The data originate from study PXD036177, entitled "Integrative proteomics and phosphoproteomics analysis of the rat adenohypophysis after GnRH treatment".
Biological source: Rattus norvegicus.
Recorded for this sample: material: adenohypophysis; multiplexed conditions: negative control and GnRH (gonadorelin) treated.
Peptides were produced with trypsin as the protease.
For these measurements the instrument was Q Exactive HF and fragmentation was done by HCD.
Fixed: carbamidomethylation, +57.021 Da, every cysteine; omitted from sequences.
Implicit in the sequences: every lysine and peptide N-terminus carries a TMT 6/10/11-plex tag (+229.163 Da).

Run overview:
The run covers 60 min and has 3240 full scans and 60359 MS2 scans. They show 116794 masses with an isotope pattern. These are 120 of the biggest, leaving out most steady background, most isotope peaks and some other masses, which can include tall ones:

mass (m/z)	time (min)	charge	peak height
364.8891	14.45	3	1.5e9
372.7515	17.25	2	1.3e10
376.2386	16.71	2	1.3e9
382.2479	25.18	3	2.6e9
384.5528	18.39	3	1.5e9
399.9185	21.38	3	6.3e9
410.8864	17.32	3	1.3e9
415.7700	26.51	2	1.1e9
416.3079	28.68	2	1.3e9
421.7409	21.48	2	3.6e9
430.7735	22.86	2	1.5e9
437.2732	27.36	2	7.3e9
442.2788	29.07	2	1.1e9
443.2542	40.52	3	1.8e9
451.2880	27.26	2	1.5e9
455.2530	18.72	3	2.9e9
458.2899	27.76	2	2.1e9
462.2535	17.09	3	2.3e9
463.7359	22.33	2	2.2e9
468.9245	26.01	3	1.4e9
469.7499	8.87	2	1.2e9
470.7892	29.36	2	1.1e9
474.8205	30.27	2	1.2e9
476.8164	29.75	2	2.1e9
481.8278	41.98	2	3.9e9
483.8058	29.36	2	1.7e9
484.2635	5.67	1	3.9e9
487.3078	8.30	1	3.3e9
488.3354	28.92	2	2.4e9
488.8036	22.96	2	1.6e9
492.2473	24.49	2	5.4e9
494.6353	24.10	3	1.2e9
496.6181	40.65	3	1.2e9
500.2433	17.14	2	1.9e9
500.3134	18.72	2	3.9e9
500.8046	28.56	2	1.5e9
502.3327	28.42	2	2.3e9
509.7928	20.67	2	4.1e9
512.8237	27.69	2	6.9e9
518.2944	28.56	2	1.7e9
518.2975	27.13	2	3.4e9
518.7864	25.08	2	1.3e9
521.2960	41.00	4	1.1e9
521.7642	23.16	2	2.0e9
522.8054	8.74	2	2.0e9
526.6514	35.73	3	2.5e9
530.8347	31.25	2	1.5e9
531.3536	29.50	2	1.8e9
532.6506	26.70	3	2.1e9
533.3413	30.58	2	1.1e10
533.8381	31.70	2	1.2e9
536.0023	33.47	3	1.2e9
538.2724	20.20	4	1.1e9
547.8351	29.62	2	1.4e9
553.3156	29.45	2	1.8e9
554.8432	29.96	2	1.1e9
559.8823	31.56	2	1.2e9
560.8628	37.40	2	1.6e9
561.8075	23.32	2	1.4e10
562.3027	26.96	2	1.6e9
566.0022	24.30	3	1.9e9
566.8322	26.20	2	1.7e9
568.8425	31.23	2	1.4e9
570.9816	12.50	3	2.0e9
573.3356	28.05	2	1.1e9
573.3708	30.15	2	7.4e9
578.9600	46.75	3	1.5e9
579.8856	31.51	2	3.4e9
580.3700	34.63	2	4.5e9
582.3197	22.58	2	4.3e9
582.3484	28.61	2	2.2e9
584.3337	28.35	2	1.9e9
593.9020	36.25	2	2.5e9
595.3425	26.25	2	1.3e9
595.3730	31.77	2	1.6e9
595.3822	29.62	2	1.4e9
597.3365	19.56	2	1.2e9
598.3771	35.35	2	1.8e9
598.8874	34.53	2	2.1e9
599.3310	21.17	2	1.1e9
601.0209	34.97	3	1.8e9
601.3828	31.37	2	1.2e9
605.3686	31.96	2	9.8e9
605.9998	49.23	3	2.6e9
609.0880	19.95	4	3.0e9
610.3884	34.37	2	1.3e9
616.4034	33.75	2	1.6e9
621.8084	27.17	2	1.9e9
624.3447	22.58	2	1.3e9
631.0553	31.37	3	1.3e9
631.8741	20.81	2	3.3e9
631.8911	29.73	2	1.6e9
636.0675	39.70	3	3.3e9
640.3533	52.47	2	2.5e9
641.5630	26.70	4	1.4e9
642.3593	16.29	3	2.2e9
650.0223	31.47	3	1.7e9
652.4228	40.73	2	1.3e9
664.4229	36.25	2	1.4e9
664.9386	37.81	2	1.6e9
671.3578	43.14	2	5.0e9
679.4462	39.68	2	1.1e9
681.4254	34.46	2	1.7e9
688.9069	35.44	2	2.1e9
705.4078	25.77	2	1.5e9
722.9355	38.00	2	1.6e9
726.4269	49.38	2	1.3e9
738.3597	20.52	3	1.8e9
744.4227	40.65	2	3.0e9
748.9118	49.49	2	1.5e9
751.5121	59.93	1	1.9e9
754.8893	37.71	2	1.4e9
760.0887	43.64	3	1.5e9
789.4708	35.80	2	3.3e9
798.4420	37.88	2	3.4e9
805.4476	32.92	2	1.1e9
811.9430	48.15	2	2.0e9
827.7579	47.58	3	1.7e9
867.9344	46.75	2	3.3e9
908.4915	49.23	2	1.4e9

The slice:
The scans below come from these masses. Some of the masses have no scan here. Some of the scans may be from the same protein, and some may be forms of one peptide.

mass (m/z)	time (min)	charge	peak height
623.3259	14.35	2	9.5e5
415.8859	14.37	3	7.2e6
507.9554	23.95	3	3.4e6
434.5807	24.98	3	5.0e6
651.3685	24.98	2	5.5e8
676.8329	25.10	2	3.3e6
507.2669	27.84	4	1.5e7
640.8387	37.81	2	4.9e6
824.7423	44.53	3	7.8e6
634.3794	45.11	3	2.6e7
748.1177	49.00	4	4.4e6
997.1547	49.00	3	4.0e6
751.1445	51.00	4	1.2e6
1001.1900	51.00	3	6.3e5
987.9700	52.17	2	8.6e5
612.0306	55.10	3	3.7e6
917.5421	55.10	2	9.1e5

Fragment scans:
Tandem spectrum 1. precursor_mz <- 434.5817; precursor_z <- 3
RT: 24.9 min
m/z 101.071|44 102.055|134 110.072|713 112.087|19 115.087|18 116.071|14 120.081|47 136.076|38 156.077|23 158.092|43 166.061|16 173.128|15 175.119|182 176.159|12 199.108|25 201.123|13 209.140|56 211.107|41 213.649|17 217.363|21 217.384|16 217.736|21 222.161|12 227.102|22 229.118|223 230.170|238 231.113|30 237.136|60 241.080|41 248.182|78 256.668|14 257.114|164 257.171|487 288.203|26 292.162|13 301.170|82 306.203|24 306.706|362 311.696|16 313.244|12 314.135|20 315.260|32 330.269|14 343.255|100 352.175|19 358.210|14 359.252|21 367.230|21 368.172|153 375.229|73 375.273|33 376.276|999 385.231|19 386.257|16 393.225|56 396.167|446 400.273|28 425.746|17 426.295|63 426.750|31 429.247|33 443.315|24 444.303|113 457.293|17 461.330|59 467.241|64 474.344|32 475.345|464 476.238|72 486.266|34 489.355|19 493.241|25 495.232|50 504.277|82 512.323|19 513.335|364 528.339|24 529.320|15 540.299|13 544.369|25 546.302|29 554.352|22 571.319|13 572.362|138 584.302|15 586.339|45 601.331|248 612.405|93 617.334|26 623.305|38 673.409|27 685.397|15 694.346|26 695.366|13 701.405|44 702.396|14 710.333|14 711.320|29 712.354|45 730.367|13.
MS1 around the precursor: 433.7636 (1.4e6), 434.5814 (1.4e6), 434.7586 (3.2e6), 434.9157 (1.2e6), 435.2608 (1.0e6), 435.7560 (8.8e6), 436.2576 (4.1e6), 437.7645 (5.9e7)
Marked peaks: 175.119 = y1+ +R, 288.203 = y2+ +I, 504.277 = y4+ +ES, 601.331 = y5+ +P, 301.170 = y5++, 730.367 = y6+ +E, 343.255 = b1+ +L, 444.303 = b2+ +T, 572.362 = b3+ +Q, 701.405 = b4+ +E, 158.092 = y1-NH3+, 358.210 = y3-NH3+, 486.266 = y4-H2O+, 584.302 = y5-NH3+, 292.162 = y5-H2O++, 426.295 = b2-H2O+, 554.352 = b3-H2O+, 315.260 = a1+, 544.369 = a3+, 673.409 = a4+, 101.071 = immonium Q, 102.055 = immonium E, 112.087 = immonium R-NH3, 230.170 = intact tag
Rank 1: LTQEPESIR
Confidence in the match: 99%
Source protein: Clathrin light chain B (Cltb, P08082)

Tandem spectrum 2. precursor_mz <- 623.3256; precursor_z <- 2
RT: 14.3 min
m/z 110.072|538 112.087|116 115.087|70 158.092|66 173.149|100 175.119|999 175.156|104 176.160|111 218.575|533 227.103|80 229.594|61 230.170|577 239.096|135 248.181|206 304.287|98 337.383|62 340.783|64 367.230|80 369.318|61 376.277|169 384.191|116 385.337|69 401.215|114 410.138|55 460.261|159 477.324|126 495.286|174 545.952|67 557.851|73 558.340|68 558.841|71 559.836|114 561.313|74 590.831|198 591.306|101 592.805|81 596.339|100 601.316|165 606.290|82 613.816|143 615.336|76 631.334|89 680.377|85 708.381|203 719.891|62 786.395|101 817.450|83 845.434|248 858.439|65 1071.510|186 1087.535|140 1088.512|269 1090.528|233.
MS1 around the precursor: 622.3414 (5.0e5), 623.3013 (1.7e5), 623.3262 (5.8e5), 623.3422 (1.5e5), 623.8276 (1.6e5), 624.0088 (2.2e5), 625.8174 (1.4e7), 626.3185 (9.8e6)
Marked peaks: 175.119 = y1+ +R, 401.215 = y3+ +PE, 786.395 = y6+ +TFH, 460.261 = b2+ +TE, 561.313 = b3+ +T, 708.381 = b4+ +F, 845.434 = b5+ +H, 1071.510 = b7+ +PE, 158.092 = y1-NH3+, 384.191 = y3-NH3+, 110.072 = immonium H, 112.087 = immonium R-NH3, 230.170 = intact tag
Rank 1: TETFHPER
Confidence in the match: 90%
Source protein: Tyrosine-protein kinase receptor (Alk, F1LRZ0)

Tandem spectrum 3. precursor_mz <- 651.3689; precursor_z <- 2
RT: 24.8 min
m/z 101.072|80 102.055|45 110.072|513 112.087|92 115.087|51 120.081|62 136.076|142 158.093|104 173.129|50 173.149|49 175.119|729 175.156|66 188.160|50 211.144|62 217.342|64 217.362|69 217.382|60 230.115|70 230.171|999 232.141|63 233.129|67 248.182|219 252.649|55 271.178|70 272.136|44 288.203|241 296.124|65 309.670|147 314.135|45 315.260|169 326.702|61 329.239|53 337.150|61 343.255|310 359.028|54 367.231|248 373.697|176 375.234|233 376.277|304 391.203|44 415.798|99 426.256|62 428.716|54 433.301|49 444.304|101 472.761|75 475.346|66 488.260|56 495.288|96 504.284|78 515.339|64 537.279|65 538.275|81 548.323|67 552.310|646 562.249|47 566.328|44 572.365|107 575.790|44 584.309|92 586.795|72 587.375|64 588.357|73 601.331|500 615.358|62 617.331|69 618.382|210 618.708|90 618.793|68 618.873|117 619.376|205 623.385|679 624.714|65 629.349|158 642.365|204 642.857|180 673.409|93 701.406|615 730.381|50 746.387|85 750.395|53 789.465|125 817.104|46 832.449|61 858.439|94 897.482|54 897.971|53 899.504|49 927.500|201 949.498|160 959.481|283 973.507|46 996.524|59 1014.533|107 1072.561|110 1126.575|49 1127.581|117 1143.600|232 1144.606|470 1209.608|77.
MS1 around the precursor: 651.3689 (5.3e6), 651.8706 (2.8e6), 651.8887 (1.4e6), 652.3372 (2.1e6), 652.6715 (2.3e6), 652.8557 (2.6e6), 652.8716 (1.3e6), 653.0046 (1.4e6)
The same neutral mass as scan 1, at another charge and at about the same time. Recurring here: scan 1's b2+, b3+, b4+, y1+, y2+, y4+, y5+ and y6+.
Marked peaks: 175.119 = y1+ +R, 288.203 = y2+ +I, 375.234 = y3+ +S, 504.284 = y4+ +E, 601.331 = y5+ +P, 730.381 = y6+ +E, 858.439 = y7+ +Q, 959.481 = y8+ +T, 343.255 = b1+ +L, 444.304 = b2+ +T, 572.365 = b3+ +Q, 701.406 = b4+ +E, 927.500 = b6+ +PE, 1014.533 = b7+ +S, 158.093 = y1-NH3+, 271.178 = y2-NH3+, 584.309 = y5-NH3+, 996.524 = b7-H2O+, 315.260 = a1+, 673.409 = a4+, 899.504 = a6+, 642.365 = prec-H2O++, 642.857 = prec-NH3++, 296.124 = int(PES-H2O), 314.135 = int(PES), 101.072 = immonium Q, 102.055 = immonium E, 112.087 = immonium R-NH3, 230.171 = intact tag
Rank 1: LTQEPESIR
Confidence in the match: 99%
Source protein: Clathrin light chain B (Cltb, P08082)
Probable co-eluting peptide: HHNQPYCGIAPYIR, 3+, precursor 652.34. Ions: 548.323 = y4+, 746.387 = b4+, 789.465 = y7+, 949.498 = y8+, 1209.608 = y10+

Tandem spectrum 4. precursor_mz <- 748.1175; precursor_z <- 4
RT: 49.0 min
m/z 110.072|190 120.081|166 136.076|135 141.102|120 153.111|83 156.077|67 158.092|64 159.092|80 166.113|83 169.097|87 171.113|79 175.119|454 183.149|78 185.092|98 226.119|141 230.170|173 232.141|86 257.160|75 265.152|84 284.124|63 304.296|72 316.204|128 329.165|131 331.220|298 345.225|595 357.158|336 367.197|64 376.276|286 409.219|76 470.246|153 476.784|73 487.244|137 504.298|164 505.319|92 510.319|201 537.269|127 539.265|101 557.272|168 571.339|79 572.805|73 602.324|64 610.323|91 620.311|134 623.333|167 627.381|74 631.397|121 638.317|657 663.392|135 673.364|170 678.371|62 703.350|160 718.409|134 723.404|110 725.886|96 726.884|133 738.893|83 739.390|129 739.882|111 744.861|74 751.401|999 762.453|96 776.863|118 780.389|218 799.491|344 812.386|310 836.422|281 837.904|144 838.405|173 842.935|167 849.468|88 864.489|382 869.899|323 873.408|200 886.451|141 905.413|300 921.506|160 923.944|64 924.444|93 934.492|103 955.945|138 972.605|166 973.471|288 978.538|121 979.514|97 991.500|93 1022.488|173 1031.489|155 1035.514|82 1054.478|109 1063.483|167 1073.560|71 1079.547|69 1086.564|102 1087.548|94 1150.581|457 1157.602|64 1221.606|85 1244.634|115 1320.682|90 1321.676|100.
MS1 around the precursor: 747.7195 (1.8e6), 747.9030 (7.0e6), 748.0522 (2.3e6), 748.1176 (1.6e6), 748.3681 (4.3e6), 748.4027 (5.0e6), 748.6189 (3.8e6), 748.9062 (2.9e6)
Marked peaks: 175.119 = y1+ +R, 331.220 = y2+ +R, 166.113 = y2++, 1035.514 = y8+, 623.333 = y10++ +PI, 703.350 = y11++ +C, 776.863 = y12++ +M[Oxidation], 812.386 = y13++ +A, 869.899 = y14++ +D, 905.413 = y15++ +A, 955.945 = y16++ +T, 1063.483 = y19++ +GGT, 537.269 = b2+ +FC, 638.317 = b3+ +T, 751.401 = b4+ +L, 864.489 = b5+ +L, 921.506 = b6+ +G, 978.538 = b7+ +G, 158.092 = y1-NH3+, 780.389 = y13-CH4SO++, 837.904 = y14-CH4SO++, 923.944 = y16-CH4SO++, 1031.489 = y19-CH4SO++, 1054.478 = y19-H2O++, 620.311 = b3-H2O+, 610.323 = a3+, 723.404 = a4+, 120.081 = immonium F, 230.170 = intact tag, 838.405 = y14-CH4SO++ isotope, 924.444 = y16-CH4SO++ isotope
Rank 1: FCTLLGGTTADAM[Oxidation]CPILEFEADRR
Confidence in the match: 99%
Source protein: ATPase H+ transporting V0 subunit D1 (Atp6v0d1, F7FFW7)

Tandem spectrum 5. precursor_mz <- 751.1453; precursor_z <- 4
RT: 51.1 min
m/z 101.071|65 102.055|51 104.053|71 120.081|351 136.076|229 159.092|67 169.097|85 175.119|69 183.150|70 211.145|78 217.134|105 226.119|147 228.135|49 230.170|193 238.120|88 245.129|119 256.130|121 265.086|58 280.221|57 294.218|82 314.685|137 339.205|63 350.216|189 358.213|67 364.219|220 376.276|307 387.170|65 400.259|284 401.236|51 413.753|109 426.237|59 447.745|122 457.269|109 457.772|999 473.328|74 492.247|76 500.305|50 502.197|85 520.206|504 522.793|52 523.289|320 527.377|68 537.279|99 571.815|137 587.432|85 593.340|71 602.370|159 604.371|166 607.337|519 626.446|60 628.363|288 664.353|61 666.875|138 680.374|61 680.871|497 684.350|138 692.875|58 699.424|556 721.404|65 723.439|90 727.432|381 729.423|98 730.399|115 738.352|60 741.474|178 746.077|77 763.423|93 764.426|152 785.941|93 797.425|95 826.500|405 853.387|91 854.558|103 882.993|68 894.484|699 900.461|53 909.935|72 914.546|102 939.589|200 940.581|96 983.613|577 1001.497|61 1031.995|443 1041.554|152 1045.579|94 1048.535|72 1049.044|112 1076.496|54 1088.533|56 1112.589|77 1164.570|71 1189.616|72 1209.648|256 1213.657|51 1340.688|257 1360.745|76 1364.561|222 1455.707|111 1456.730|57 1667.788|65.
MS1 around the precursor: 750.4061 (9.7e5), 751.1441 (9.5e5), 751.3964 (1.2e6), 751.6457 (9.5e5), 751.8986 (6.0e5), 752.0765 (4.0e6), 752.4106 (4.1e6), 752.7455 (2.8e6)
Marked peaks: 376.276 = y1+ +K, 602.370 = y3+ +PE, 699.424 = y4+ +P, 350.216 = y4++, 738.352 = y11++, 853.387 = y13++ +TE, 909.935 = y14++ +L, 1031.995 = y16++ +PF, 1088.533 = y17++ +I, 401.236 = b2+ +GN, 500.305 = b3+ +V, 628.363 = b4+ +Q, 727.432 = b5+ +V, 826.500 = b6+ +V, 939.589 = b7+ +I, 358.213 = int(IPF), 101.071 = immonium Q, 102.055 = immonium E, 120.081 = immonium F, 136.076 = immonium Y, 230.170 = intact tag
Rank 1: GNVQVVIPFLTESYSSSQDPPEK with a sodium ion in place of a proton (+21.982 Da) (unlocalised)
Confidence in the match: 90%
Source protein: Ubiquitin-like modifier-activating enzyme 1 (Uba1, Q5U300)

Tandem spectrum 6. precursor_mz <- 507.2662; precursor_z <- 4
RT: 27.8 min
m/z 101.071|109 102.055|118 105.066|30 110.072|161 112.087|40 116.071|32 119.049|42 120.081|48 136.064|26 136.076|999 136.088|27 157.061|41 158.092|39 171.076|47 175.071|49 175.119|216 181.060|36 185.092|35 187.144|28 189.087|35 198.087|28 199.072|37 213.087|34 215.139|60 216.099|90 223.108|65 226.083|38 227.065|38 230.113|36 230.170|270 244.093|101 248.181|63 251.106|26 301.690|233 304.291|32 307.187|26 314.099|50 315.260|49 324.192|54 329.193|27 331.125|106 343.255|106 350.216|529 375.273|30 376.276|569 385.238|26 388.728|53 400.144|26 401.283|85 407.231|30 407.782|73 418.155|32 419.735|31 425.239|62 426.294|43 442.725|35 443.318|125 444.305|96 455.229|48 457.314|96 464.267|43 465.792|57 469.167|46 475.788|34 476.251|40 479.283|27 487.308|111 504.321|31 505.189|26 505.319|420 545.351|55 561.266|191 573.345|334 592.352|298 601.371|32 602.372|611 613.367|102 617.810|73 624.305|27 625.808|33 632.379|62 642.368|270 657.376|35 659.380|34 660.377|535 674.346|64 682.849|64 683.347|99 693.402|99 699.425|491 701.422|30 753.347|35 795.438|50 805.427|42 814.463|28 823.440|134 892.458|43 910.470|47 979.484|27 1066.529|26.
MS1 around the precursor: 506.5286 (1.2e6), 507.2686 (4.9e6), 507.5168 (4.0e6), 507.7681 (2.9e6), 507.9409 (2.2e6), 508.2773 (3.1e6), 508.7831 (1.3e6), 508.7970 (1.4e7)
Relative to scan 5, this peptide measures about 975.52 Da lighter. Shared peaks include scan 5's y1+, y3+, y4+ and y4++.
Marked peaks: 376.276 = y1+ +K, 505.319 = y2+ +E, 602.372 = y3+ +P, 301.690 = y3++, 699.425 = y4+ +P, 350.216 = y4++, 343.255 = b1+ +L, 444.305 = b2+ +T, 573.345 = b3+ +E, 660.377 = b4+ +S, 823.440 = b5+ +Y, 910.470 = b6+ +S, 487.308 = y2-H2O+, 426.294 = b2-H2O+, 642.368 = b4-H2O+, 805.427 = b5-H2O+, 892.458 = b6-H2O+, 1066.529 = b8-H2O+, 315.260 = a1+, 545.351 = a3+, 632.379 = a4+, 157.061 = int(SS-H2O), 175.071 = int(SS), 185.092 = int(DP-CO), 198.087 = int(SQ-H2O), 213.087 = int(DP), 216.099 = int(SQ), 244.093 = int(QD), 331.125 = int(SQD), 418.155 = int(SSQD), 101.071 = immonium Q, 102.055 = immonium E, 136.076 = immonium Y, 230.170 = intact tag
Rank 1: LTESYSSSQDPPEK
Confidence in the match: 99%
Source protein: Ubiquitin-like modifier-activating enzyme 1 (Uba1, Q5U300)

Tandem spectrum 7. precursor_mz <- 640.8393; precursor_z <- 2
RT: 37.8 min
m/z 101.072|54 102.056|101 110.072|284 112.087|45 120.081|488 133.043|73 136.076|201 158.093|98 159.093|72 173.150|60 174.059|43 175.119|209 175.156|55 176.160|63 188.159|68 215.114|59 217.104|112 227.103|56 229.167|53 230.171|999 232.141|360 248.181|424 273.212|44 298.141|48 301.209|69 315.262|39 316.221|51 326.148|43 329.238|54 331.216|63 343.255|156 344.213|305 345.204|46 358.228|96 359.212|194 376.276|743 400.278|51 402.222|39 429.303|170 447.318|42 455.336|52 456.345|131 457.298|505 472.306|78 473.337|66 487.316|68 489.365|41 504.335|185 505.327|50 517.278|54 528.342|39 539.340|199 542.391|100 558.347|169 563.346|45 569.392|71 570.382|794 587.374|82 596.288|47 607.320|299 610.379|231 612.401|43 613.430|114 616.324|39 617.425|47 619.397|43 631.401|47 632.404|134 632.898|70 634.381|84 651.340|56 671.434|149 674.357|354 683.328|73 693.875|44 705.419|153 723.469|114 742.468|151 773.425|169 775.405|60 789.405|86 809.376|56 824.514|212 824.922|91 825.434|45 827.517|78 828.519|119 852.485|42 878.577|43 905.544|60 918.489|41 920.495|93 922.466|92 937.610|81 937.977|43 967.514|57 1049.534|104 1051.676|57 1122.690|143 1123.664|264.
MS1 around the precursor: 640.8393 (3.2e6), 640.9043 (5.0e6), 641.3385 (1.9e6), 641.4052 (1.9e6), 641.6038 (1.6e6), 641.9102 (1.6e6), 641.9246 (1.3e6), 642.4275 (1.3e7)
Marked peaks: 175.119 = y1+ +R, 232.141 = y2+ +G, 607.320 = y5+ +VFE, 809.376 = y7+ +SD, 922.466 = y8+ +I, 359.212 = b1+ +E, 674.357 = b4+ +ISD, 773.425 = b5+ +V, 920.495 = b6+ +F, 1049.534 = b7+ +E, 158.093 = y1-NH3+, 215.114 = y2-NH3+, 331.216 = a1+, 102.056 = immonium E, 112.087 = immonium R-NH3, 120.081 = immonium F, 230.171 = intact tag
Rank 1: EISDVFEGR
Confidence in the match: 99%
Source protein: Alpha-catulin (Ctnnal1, D4A739)

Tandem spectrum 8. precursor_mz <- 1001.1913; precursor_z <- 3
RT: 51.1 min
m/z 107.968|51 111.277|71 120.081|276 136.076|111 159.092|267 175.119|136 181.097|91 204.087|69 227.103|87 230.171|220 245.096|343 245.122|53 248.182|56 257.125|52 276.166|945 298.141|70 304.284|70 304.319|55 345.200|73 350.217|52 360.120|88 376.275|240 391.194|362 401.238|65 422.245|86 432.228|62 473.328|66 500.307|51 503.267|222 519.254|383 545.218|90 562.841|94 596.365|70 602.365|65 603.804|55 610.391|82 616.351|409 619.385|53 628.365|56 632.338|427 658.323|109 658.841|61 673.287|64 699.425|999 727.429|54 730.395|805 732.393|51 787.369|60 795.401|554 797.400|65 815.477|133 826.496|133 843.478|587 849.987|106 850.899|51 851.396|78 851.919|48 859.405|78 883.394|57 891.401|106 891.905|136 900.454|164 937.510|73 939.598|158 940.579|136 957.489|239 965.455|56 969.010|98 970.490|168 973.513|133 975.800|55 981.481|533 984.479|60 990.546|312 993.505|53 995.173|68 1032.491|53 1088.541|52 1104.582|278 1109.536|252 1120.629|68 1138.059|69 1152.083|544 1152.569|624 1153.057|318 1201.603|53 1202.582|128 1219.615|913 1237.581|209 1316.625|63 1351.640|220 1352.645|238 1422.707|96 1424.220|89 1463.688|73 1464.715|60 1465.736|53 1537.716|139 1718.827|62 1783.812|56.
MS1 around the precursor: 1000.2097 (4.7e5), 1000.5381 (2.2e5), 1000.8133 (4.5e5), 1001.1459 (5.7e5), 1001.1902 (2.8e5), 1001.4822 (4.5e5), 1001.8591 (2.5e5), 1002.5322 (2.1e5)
Marked peaks: 376.275 = y1+ +K, 602.365 = y3+ +PE, 699.425 = y4+ +P, 350.217 = y4++, 1088.541 = y17++, 1138.059 = y18++ +V, 401.238 = b2+ +GN, 500.307 = b3+ +V, 628.365 = b4+ +Q, 727.429 = b5+ +V, 826.496 = b6+ +V, 939.598 = b7+ +I, 995.173 = prec-H2O+++, 120.081 = immonium F, 136.076 = immonium Y, 230.171 = intact tag
Rank 1: GNVQVVIPFLTESYSSSQDPPEK + a sodium ion in place of a proton (+21.982 Da) (site open)
Confidence in the match: 40%
Other contenders: another sequence or form 60%
Source protein: Ubiquitin-like modifier-activating enzyme 1 (Uba1, Q5U300), if the peptide is right

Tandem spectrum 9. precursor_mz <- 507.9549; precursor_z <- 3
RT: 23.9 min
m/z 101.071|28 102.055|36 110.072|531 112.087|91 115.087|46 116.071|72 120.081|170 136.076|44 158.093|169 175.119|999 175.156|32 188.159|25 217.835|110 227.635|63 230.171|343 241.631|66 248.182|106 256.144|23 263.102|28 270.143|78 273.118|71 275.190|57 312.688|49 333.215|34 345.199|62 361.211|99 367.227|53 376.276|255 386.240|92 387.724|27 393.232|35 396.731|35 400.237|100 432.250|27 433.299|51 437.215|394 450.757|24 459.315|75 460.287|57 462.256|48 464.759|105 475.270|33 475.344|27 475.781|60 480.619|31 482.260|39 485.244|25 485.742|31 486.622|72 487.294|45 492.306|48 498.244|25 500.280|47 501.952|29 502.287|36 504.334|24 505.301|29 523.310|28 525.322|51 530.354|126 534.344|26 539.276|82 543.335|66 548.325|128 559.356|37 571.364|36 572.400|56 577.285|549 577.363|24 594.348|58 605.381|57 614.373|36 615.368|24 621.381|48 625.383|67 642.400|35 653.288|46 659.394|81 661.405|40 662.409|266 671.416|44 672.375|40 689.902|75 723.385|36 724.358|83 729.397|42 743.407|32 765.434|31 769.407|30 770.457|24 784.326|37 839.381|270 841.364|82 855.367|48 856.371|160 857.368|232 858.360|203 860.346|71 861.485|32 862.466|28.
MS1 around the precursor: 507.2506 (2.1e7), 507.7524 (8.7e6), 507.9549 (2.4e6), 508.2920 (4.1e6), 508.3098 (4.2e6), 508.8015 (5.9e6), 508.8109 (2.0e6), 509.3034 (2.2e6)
Marked peaks: 376.276 = y1+ +K, 523.310 = y2+ +M[Oxidation], 594.348 = y3+ +A, 723.385 = y4+ +E, 393.232 = b1+ +Y, 492.306 = b2+ +V, 605.381 = b3+ +L, 662.409 = b4+ +G, 400.237 = b5++ +H, 464.759 = b6++ +E, 500.280 = b7++ +A, 459.315 = y2-CH4SO+, 505.301 = y2-H2O+, 530.354 = y3-CH4SO+, 659.394 = y4-CH4SO+, 486.622 = prec-CH4SO+++, 501.952 = prec-H2O+++, 502.287 = prec-NH3+++, 102.055 = immonium E, 110.072 = immonium H, 136.076 = immonium Y, 230.171 = intact tag
Rank 1: YVLGHEAM[Oxidation]K
Confidence in the match: 90%
Source protein: Ubiquitin-like modifier-activating enzyme 1 (Uba1, Q5U300)

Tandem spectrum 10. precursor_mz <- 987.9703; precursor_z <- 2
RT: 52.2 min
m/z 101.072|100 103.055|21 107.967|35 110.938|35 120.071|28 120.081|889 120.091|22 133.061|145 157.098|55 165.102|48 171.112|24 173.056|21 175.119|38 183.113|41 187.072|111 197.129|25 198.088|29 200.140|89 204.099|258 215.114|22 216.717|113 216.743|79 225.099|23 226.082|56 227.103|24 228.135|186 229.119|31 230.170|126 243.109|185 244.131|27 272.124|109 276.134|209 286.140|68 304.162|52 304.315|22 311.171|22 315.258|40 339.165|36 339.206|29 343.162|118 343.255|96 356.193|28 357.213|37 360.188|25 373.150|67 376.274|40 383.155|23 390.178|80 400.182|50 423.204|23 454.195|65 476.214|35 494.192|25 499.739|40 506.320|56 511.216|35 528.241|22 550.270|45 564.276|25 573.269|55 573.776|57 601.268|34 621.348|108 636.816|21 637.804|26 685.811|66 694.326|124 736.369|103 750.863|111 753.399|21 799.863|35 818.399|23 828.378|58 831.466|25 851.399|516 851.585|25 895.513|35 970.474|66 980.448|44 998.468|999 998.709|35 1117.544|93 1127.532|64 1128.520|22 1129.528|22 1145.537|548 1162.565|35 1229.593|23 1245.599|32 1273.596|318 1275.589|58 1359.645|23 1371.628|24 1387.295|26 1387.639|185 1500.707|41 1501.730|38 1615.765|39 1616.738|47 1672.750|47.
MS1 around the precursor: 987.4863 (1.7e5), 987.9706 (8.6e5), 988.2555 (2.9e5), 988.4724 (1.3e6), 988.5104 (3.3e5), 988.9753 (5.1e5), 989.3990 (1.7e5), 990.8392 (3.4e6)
Marked peaks: 133.061 = y1+ +N, 204.099 = y2+ +A, 360.188 = y4+ +GV, 343.255 = b1+ +I, 506.320 = b2+ +Y, 621.348 = b3+ +D, 736.369 = b4+ +D, 851.399 = b5+ +D, 998.468 = b6+ +F, 1145.537 = b7+ +F, 1273.596 = b8+ +Q, 1387.639 = b9+ +N, 187.072 = y2-NH3+, 286.140 = y3-NH3+, 343.162 = y4-NH3+, 1127.532 = b7-H2O+, 315.258 = a1+, 970.474 = a6+, 1117.544 = a7+, 1245.599 = a8+, 1359.645 = a9+, 157.098 = int(GV), 171.112 = int(VA), 173.056 = int(DG), 200.140 = int(NL-CO), 215.114 = int(QN-CO), 228.135 = int(NL), 229.119 = int(LD), 243.109 = int(QN), 272.124 = int(DGV), 276.134 = int(FQ), 356.193 = int(QNL), 390.178 = int(FQN), 400.182 = int(NLDG), 423.204 = int(FFQ), 101.072 = immonium Q, 120.081 = immonium F, 230.170 = intact tag
Rank 1: IYDDDFFQNLDGVAN
Confidence in the match: 99%
Source protein: Ubiquitin-like modifier-activating enzyme 1 (Uba1, Q5U300)

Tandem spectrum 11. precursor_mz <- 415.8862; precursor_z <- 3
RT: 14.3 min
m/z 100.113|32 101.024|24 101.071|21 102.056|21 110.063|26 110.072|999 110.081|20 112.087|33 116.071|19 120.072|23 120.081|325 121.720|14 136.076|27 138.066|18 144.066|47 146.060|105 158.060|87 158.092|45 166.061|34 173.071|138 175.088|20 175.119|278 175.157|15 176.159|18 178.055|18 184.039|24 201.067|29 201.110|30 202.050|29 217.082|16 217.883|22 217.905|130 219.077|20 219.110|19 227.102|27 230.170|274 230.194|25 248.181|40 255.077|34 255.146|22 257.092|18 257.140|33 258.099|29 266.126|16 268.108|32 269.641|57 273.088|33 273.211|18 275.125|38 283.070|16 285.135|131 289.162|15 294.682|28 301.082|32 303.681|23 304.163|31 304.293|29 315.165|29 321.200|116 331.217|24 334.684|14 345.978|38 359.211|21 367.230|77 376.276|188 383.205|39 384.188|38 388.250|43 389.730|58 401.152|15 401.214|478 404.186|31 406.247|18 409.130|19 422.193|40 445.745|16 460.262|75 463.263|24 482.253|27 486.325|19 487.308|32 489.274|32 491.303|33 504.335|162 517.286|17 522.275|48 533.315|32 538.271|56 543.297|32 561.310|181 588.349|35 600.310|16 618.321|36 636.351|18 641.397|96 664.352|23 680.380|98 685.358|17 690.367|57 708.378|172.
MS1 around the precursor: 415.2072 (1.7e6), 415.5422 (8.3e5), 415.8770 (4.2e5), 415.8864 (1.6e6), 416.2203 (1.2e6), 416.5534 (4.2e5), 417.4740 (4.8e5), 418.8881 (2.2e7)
Same neutral mass as scan 2, at another charge and at about the same time. The peaks in common include scan 2's b2+, b3+, b4+, y1+ and y3+.
Marked peaks: 175.119 = y1+ +R, 304.163 = y2+ +E, 401.214 = y3+ +P, 201.110 = y3++, 538.271 = y4+ +H, 269.641 = y4++, 331.217 = b1+ +T, 460.262 = b2+ +E, 561.310 = b3+ +T, 708.378 = b4+ +F, 158.092 = y1-NH3+, 383.205 = y3-H2O+, 384.188 = y3-NH3+, 543.297 = b3-H2O+, 690.367 = b4-H2O+, 533.315 = a3+, 680.380 = a4+, 227.102 = int(PE), 257.140 = int(FH-CO), 285.135 = int(FH), 102.056 = immonium E, 110.072 = immonium H, 112.087 = immonium R-NH3, 120.081 = immonium F, 230.170 = intact tag
Rank 1: TETFHPER
Confidence in the match: 99%
Source protein: Tyrosine-protein kinase receptor (Alk, F1LRZ0)

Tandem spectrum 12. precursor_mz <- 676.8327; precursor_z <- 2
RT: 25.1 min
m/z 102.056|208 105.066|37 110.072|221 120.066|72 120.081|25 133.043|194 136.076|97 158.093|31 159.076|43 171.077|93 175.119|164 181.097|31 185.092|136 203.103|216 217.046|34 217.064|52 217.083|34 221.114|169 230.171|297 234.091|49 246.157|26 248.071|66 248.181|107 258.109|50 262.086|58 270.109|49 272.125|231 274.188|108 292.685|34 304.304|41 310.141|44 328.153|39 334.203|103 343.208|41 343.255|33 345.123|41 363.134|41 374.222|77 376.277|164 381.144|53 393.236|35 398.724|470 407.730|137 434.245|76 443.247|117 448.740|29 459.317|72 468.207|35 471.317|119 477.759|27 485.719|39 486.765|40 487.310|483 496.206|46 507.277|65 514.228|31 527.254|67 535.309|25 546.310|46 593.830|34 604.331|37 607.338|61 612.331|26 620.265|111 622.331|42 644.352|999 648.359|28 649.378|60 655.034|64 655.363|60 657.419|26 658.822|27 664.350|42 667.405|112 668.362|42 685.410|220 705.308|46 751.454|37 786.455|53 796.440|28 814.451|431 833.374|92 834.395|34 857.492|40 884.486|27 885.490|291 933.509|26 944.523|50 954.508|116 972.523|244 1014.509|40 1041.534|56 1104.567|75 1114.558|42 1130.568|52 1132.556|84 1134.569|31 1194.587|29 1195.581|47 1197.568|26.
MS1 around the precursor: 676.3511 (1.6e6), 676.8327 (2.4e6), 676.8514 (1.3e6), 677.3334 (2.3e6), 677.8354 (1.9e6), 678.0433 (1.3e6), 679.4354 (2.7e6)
Marked peaks: 120.066 = y1+ +T, 221.114 = y2+ +T, 381.144 = y3+ +C, 374.222 = b2+ +GS, 487.310 = b3+ +L, 685.410 = b5+ +PT, 814.451 = b6+ +E, 885.490 = b7+ +A, 972.523 = b8+ +S, 1132.556 = b9+ +C, 102.056 = y1-H2O+, 203.103 = y2-H2O+, 363.134 = y3-H2O+, 667.405 = b5-H2O+, 796.440 = b6-H2O+, 954.508 = b8-H2O+, 459.317 = a3+, 657.419 = a5+, 786.455 = a6+, 857.492 = a7+, 944.523 = a8+, 310.141 = int(PTE-H2O), 328.153 = int(PTE), 133.043 = immonium C(cam), 230.171 = intact tag
Rank 1: GSLPTEASCTT
Confidence in the match: 99%
Source protein: Myozenin 3 (Synpo, A0A8I6AKF5)

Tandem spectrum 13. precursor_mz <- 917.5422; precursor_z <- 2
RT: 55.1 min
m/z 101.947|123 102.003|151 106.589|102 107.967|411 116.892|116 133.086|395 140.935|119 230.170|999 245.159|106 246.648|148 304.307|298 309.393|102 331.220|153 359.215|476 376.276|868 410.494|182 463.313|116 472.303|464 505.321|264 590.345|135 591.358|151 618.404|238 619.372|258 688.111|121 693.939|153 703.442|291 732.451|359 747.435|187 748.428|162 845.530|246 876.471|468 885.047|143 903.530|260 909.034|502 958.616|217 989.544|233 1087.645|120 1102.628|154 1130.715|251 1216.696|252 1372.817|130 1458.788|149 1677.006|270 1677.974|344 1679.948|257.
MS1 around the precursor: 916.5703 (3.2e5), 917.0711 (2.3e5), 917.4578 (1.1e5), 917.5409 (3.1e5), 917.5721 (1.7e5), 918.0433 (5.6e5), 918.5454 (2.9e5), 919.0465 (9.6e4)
Marked peaks: 376.276 = y1+ +K, 505.321 = y2+ +E, 618.404 = y3+ +L, 732.451 = y4+ +N, 845.530 = y5+ +L, 958.616 = y6+ +L, 1087.645 = y7+ +E, 359.215 = b1+ +E, 472.303 = b2+ +L, 619.372 = b3+ +F, 747.435 = b4+ +Q, 876.471 = b5+ +E, 989.544 = b6+ +L, 1102.628 = b7+ +L, 1216.696 = b8+ +N, 1458.788 = b10+ +LE, 331.220 = a1+, 909.034 = prec-NH3++, 230.170 = intact tag
Rank 1: ELFQELLNLEK
Confidence in the match: 99%
Source protein: DIRAS family GTPase 2 (Diras2, A0A8I5ZKR8)

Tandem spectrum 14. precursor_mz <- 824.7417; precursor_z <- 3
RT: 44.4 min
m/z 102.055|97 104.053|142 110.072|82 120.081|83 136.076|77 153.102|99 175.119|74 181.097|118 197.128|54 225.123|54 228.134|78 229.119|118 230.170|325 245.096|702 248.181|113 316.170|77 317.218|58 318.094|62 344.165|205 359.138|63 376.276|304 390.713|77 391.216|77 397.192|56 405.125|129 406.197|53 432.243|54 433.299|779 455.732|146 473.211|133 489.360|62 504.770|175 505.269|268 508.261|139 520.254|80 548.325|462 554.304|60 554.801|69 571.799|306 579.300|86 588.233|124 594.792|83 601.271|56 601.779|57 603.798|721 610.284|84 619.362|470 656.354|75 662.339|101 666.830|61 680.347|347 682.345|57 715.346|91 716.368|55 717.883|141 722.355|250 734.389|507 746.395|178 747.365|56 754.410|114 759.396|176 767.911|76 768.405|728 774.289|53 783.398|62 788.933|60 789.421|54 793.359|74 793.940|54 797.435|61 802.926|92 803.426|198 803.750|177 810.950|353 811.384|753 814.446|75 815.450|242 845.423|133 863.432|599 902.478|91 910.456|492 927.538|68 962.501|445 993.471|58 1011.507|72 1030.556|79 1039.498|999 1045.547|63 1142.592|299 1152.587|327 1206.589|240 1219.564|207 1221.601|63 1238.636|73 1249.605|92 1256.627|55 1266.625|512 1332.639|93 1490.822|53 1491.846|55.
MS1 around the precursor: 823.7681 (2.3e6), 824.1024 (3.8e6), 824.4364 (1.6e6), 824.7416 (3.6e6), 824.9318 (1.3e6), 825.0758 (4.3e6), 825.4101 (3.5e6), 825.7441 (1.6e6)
Marked peaks: 376.276 = y1+ +K, 433.299 = y2+ +G, 548.325 = y3+ +D, 619.362 = y4+ +A, 734.389 = y5+ +D, 863.432 = y6+ +E, 962.501 = y7+ +V, 1206.589 = y9+ +PM[Oxidation], 603.798 = y9++, 508.261 = b2+ +YD, 579.300 = b3+ +A, 680.347 = b4+ +T, 811.384 = b5+ +M, 910.456 = b6+ +V, 1039.498 = b7+ +E, 1152.587 = b8+ +I, 1266.625 = b9+ +N, 845.423 = y6-H2O+, 1142.592 = y9-CH4SO+, 571.799 = y9-CH4SO++, 594.792 = y9-H2O++, 1256.627 = y10-CH4SO+, 662.339 = b4-H2O+, 1249.605 = b9-NH3+, 1011.507 = a7+, 1238.636 = a9+, 228.134 = int(IN), 229.119 = int(VE), 245.096 = int(PM[Oxidation]), 344.165 = int(PM[Oxidation]V), 359.138 = int(NPM[Oxidation]), 473.211 = int(PM[Oxidation]VE), 588.233 = int(PM[Oxidation]VED), 102.055 = immonium E, 104.053 = immonium M, 136.076 = immonium Y, 230.170 = intact tag
Rank 1: YDATMVEINPM[Oxidation]VEDADGK
Confidence in the match: 99%
Source protein: Succinate--CoA ligase [ADP-forming] subunit beta, mitochondrial (Sucla2, A0A8I6A1U8)

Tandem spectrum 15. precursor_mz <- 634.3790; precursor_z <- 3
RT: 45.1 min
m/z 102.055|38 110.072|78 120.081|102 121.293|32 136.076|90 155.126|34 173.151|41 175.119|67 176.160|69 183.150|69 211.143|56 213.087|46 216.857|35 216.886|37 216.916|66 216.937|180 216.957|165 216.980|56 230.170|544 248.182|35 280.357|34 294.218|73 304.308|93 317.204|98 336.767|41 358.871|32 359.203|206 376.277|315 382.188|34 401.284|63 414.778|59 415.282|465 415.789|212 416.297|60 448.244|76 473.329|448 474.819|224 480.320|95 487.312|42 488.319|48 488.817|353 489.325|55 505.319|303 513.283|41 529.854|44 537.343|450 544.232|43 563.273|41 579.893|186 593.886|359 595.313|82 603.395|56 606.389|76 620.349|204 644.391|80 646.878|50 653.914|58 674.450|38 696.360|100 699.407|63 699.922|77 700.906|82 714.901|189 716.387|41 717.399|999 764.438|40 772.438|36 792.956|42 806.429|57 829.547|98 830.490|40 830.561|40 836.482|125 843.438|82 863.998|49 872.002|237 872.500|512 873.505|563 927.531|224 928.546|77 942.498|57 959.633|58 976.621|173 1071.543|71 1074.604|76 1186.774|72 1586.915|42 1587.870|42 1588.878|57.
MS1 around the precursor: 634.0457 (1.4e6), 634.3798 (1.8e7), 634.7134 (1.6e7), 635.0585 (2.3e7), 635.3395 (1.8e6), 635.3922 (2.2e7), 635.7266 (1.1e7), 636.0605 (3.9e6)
Marked peaks: 376.277 = y1+ +K, 473.329 = y2+ +P, 959.633 = y4+ +EK, 480.320 = y4++, 529.854 = y5++ +V, 603.395 = y6++ +F, 653.914 = y7++ +T, 317.204 = b1+ +S, 448.244 = b2+ +M, 595.313 = b3+ +F, 696.360 = b4+ +T, 843.438 = b5+ +F, 942.498 = b6+ +V, 1071.543 = b7+ +E, 714.901 = b8++ +K, 102.055 = immonium E, 120.081 = immonium F, 230.170 = intact tag
Rank 1: SMFTFVEKPK
Confidence in the match: 99%
Source protein: Myozenin 3 (Synpo, A0A8I6AKF5)
Probable co-eluting peptide: KIEFPLPDEK, 3+, precursor 635.06. Ions: 505.319 = y2+, 620.349 = y3+, 717.399 = y4+, 830.490 = y5+, 976.621 = b4+, 1074.604 = y7+

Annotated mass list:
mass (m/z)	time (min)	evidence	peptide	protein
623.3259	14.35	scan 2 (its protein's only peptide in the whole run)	TETFHPER	Alk (rests on one peptide)
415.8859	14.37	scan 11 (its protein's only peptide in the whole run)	TETFHPER	Alk (rests on one peptide)
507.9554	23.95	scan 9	YVLGHEAM[Oxidation]K	Uba1
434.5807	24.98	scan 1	LTQEPESIR	Cltb
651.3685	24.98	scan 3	LTQEPESIR	Cltb
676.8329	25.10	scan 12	GSLPTEASCTT	Synpo
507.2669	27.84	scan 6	LTESYSSSQDPPEK	Uba1
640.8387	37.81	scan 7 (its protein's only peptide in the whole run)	EISDVFEGR	Ctnnal1 (rests on one peptide)
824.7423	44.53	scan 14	YDATMVEINPM[Oxidation]VEDADGK	Sucla2
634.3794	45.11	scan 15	SMFTFVEKPK	Synpo
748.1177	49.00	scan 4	FCTLLGGTTADAM[Oxidation]CPILEFEADRR	Atp6v0d1
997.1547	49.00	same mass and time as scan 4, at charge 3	FCTLLGGTTADAM[Oxidation]CPILEFEADRR	Atp6v0d1
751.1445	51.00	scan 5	GNVQVVIPFLTESYSSSQDPPEK with a sodium ion in place of a proton (+21.982 Da); the site is not settled	Uba1
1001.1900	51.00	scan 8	GNVQVVIPFLTESYSSSQDPPEK with a sodium ion in place of a proton (+21.982 Da); the site is not settled (only a guess)	Uba1, if the peptide is right
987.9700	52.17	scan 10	IYDDDFFQNLDGVAN	Uba1
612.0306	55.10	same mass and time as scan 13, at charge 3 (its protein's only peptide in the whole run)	ELFQELLNLEK	Diras2 (rests on one peptide)
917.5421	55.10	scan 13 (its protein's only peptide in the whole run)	ELFQELLNLEK	Diras2 (rests on one peptide)

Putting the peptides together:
- Scans 5, 6, 9 and 10: 4 peptides of Ubiquitin-like modifier-activating enzyme 1 (Uba1, Q5U300). These scans cover residues 60-68, 559-573 and 605-627 of its 1058 residues. Scan 8 may belong here too.
- Scans 12 and 15: 2 peptides of Myozenin 3 (Synpo, A0A8I6AKF5). These scans cover residues 497-506 and 1019-1029 of its 1029 residues.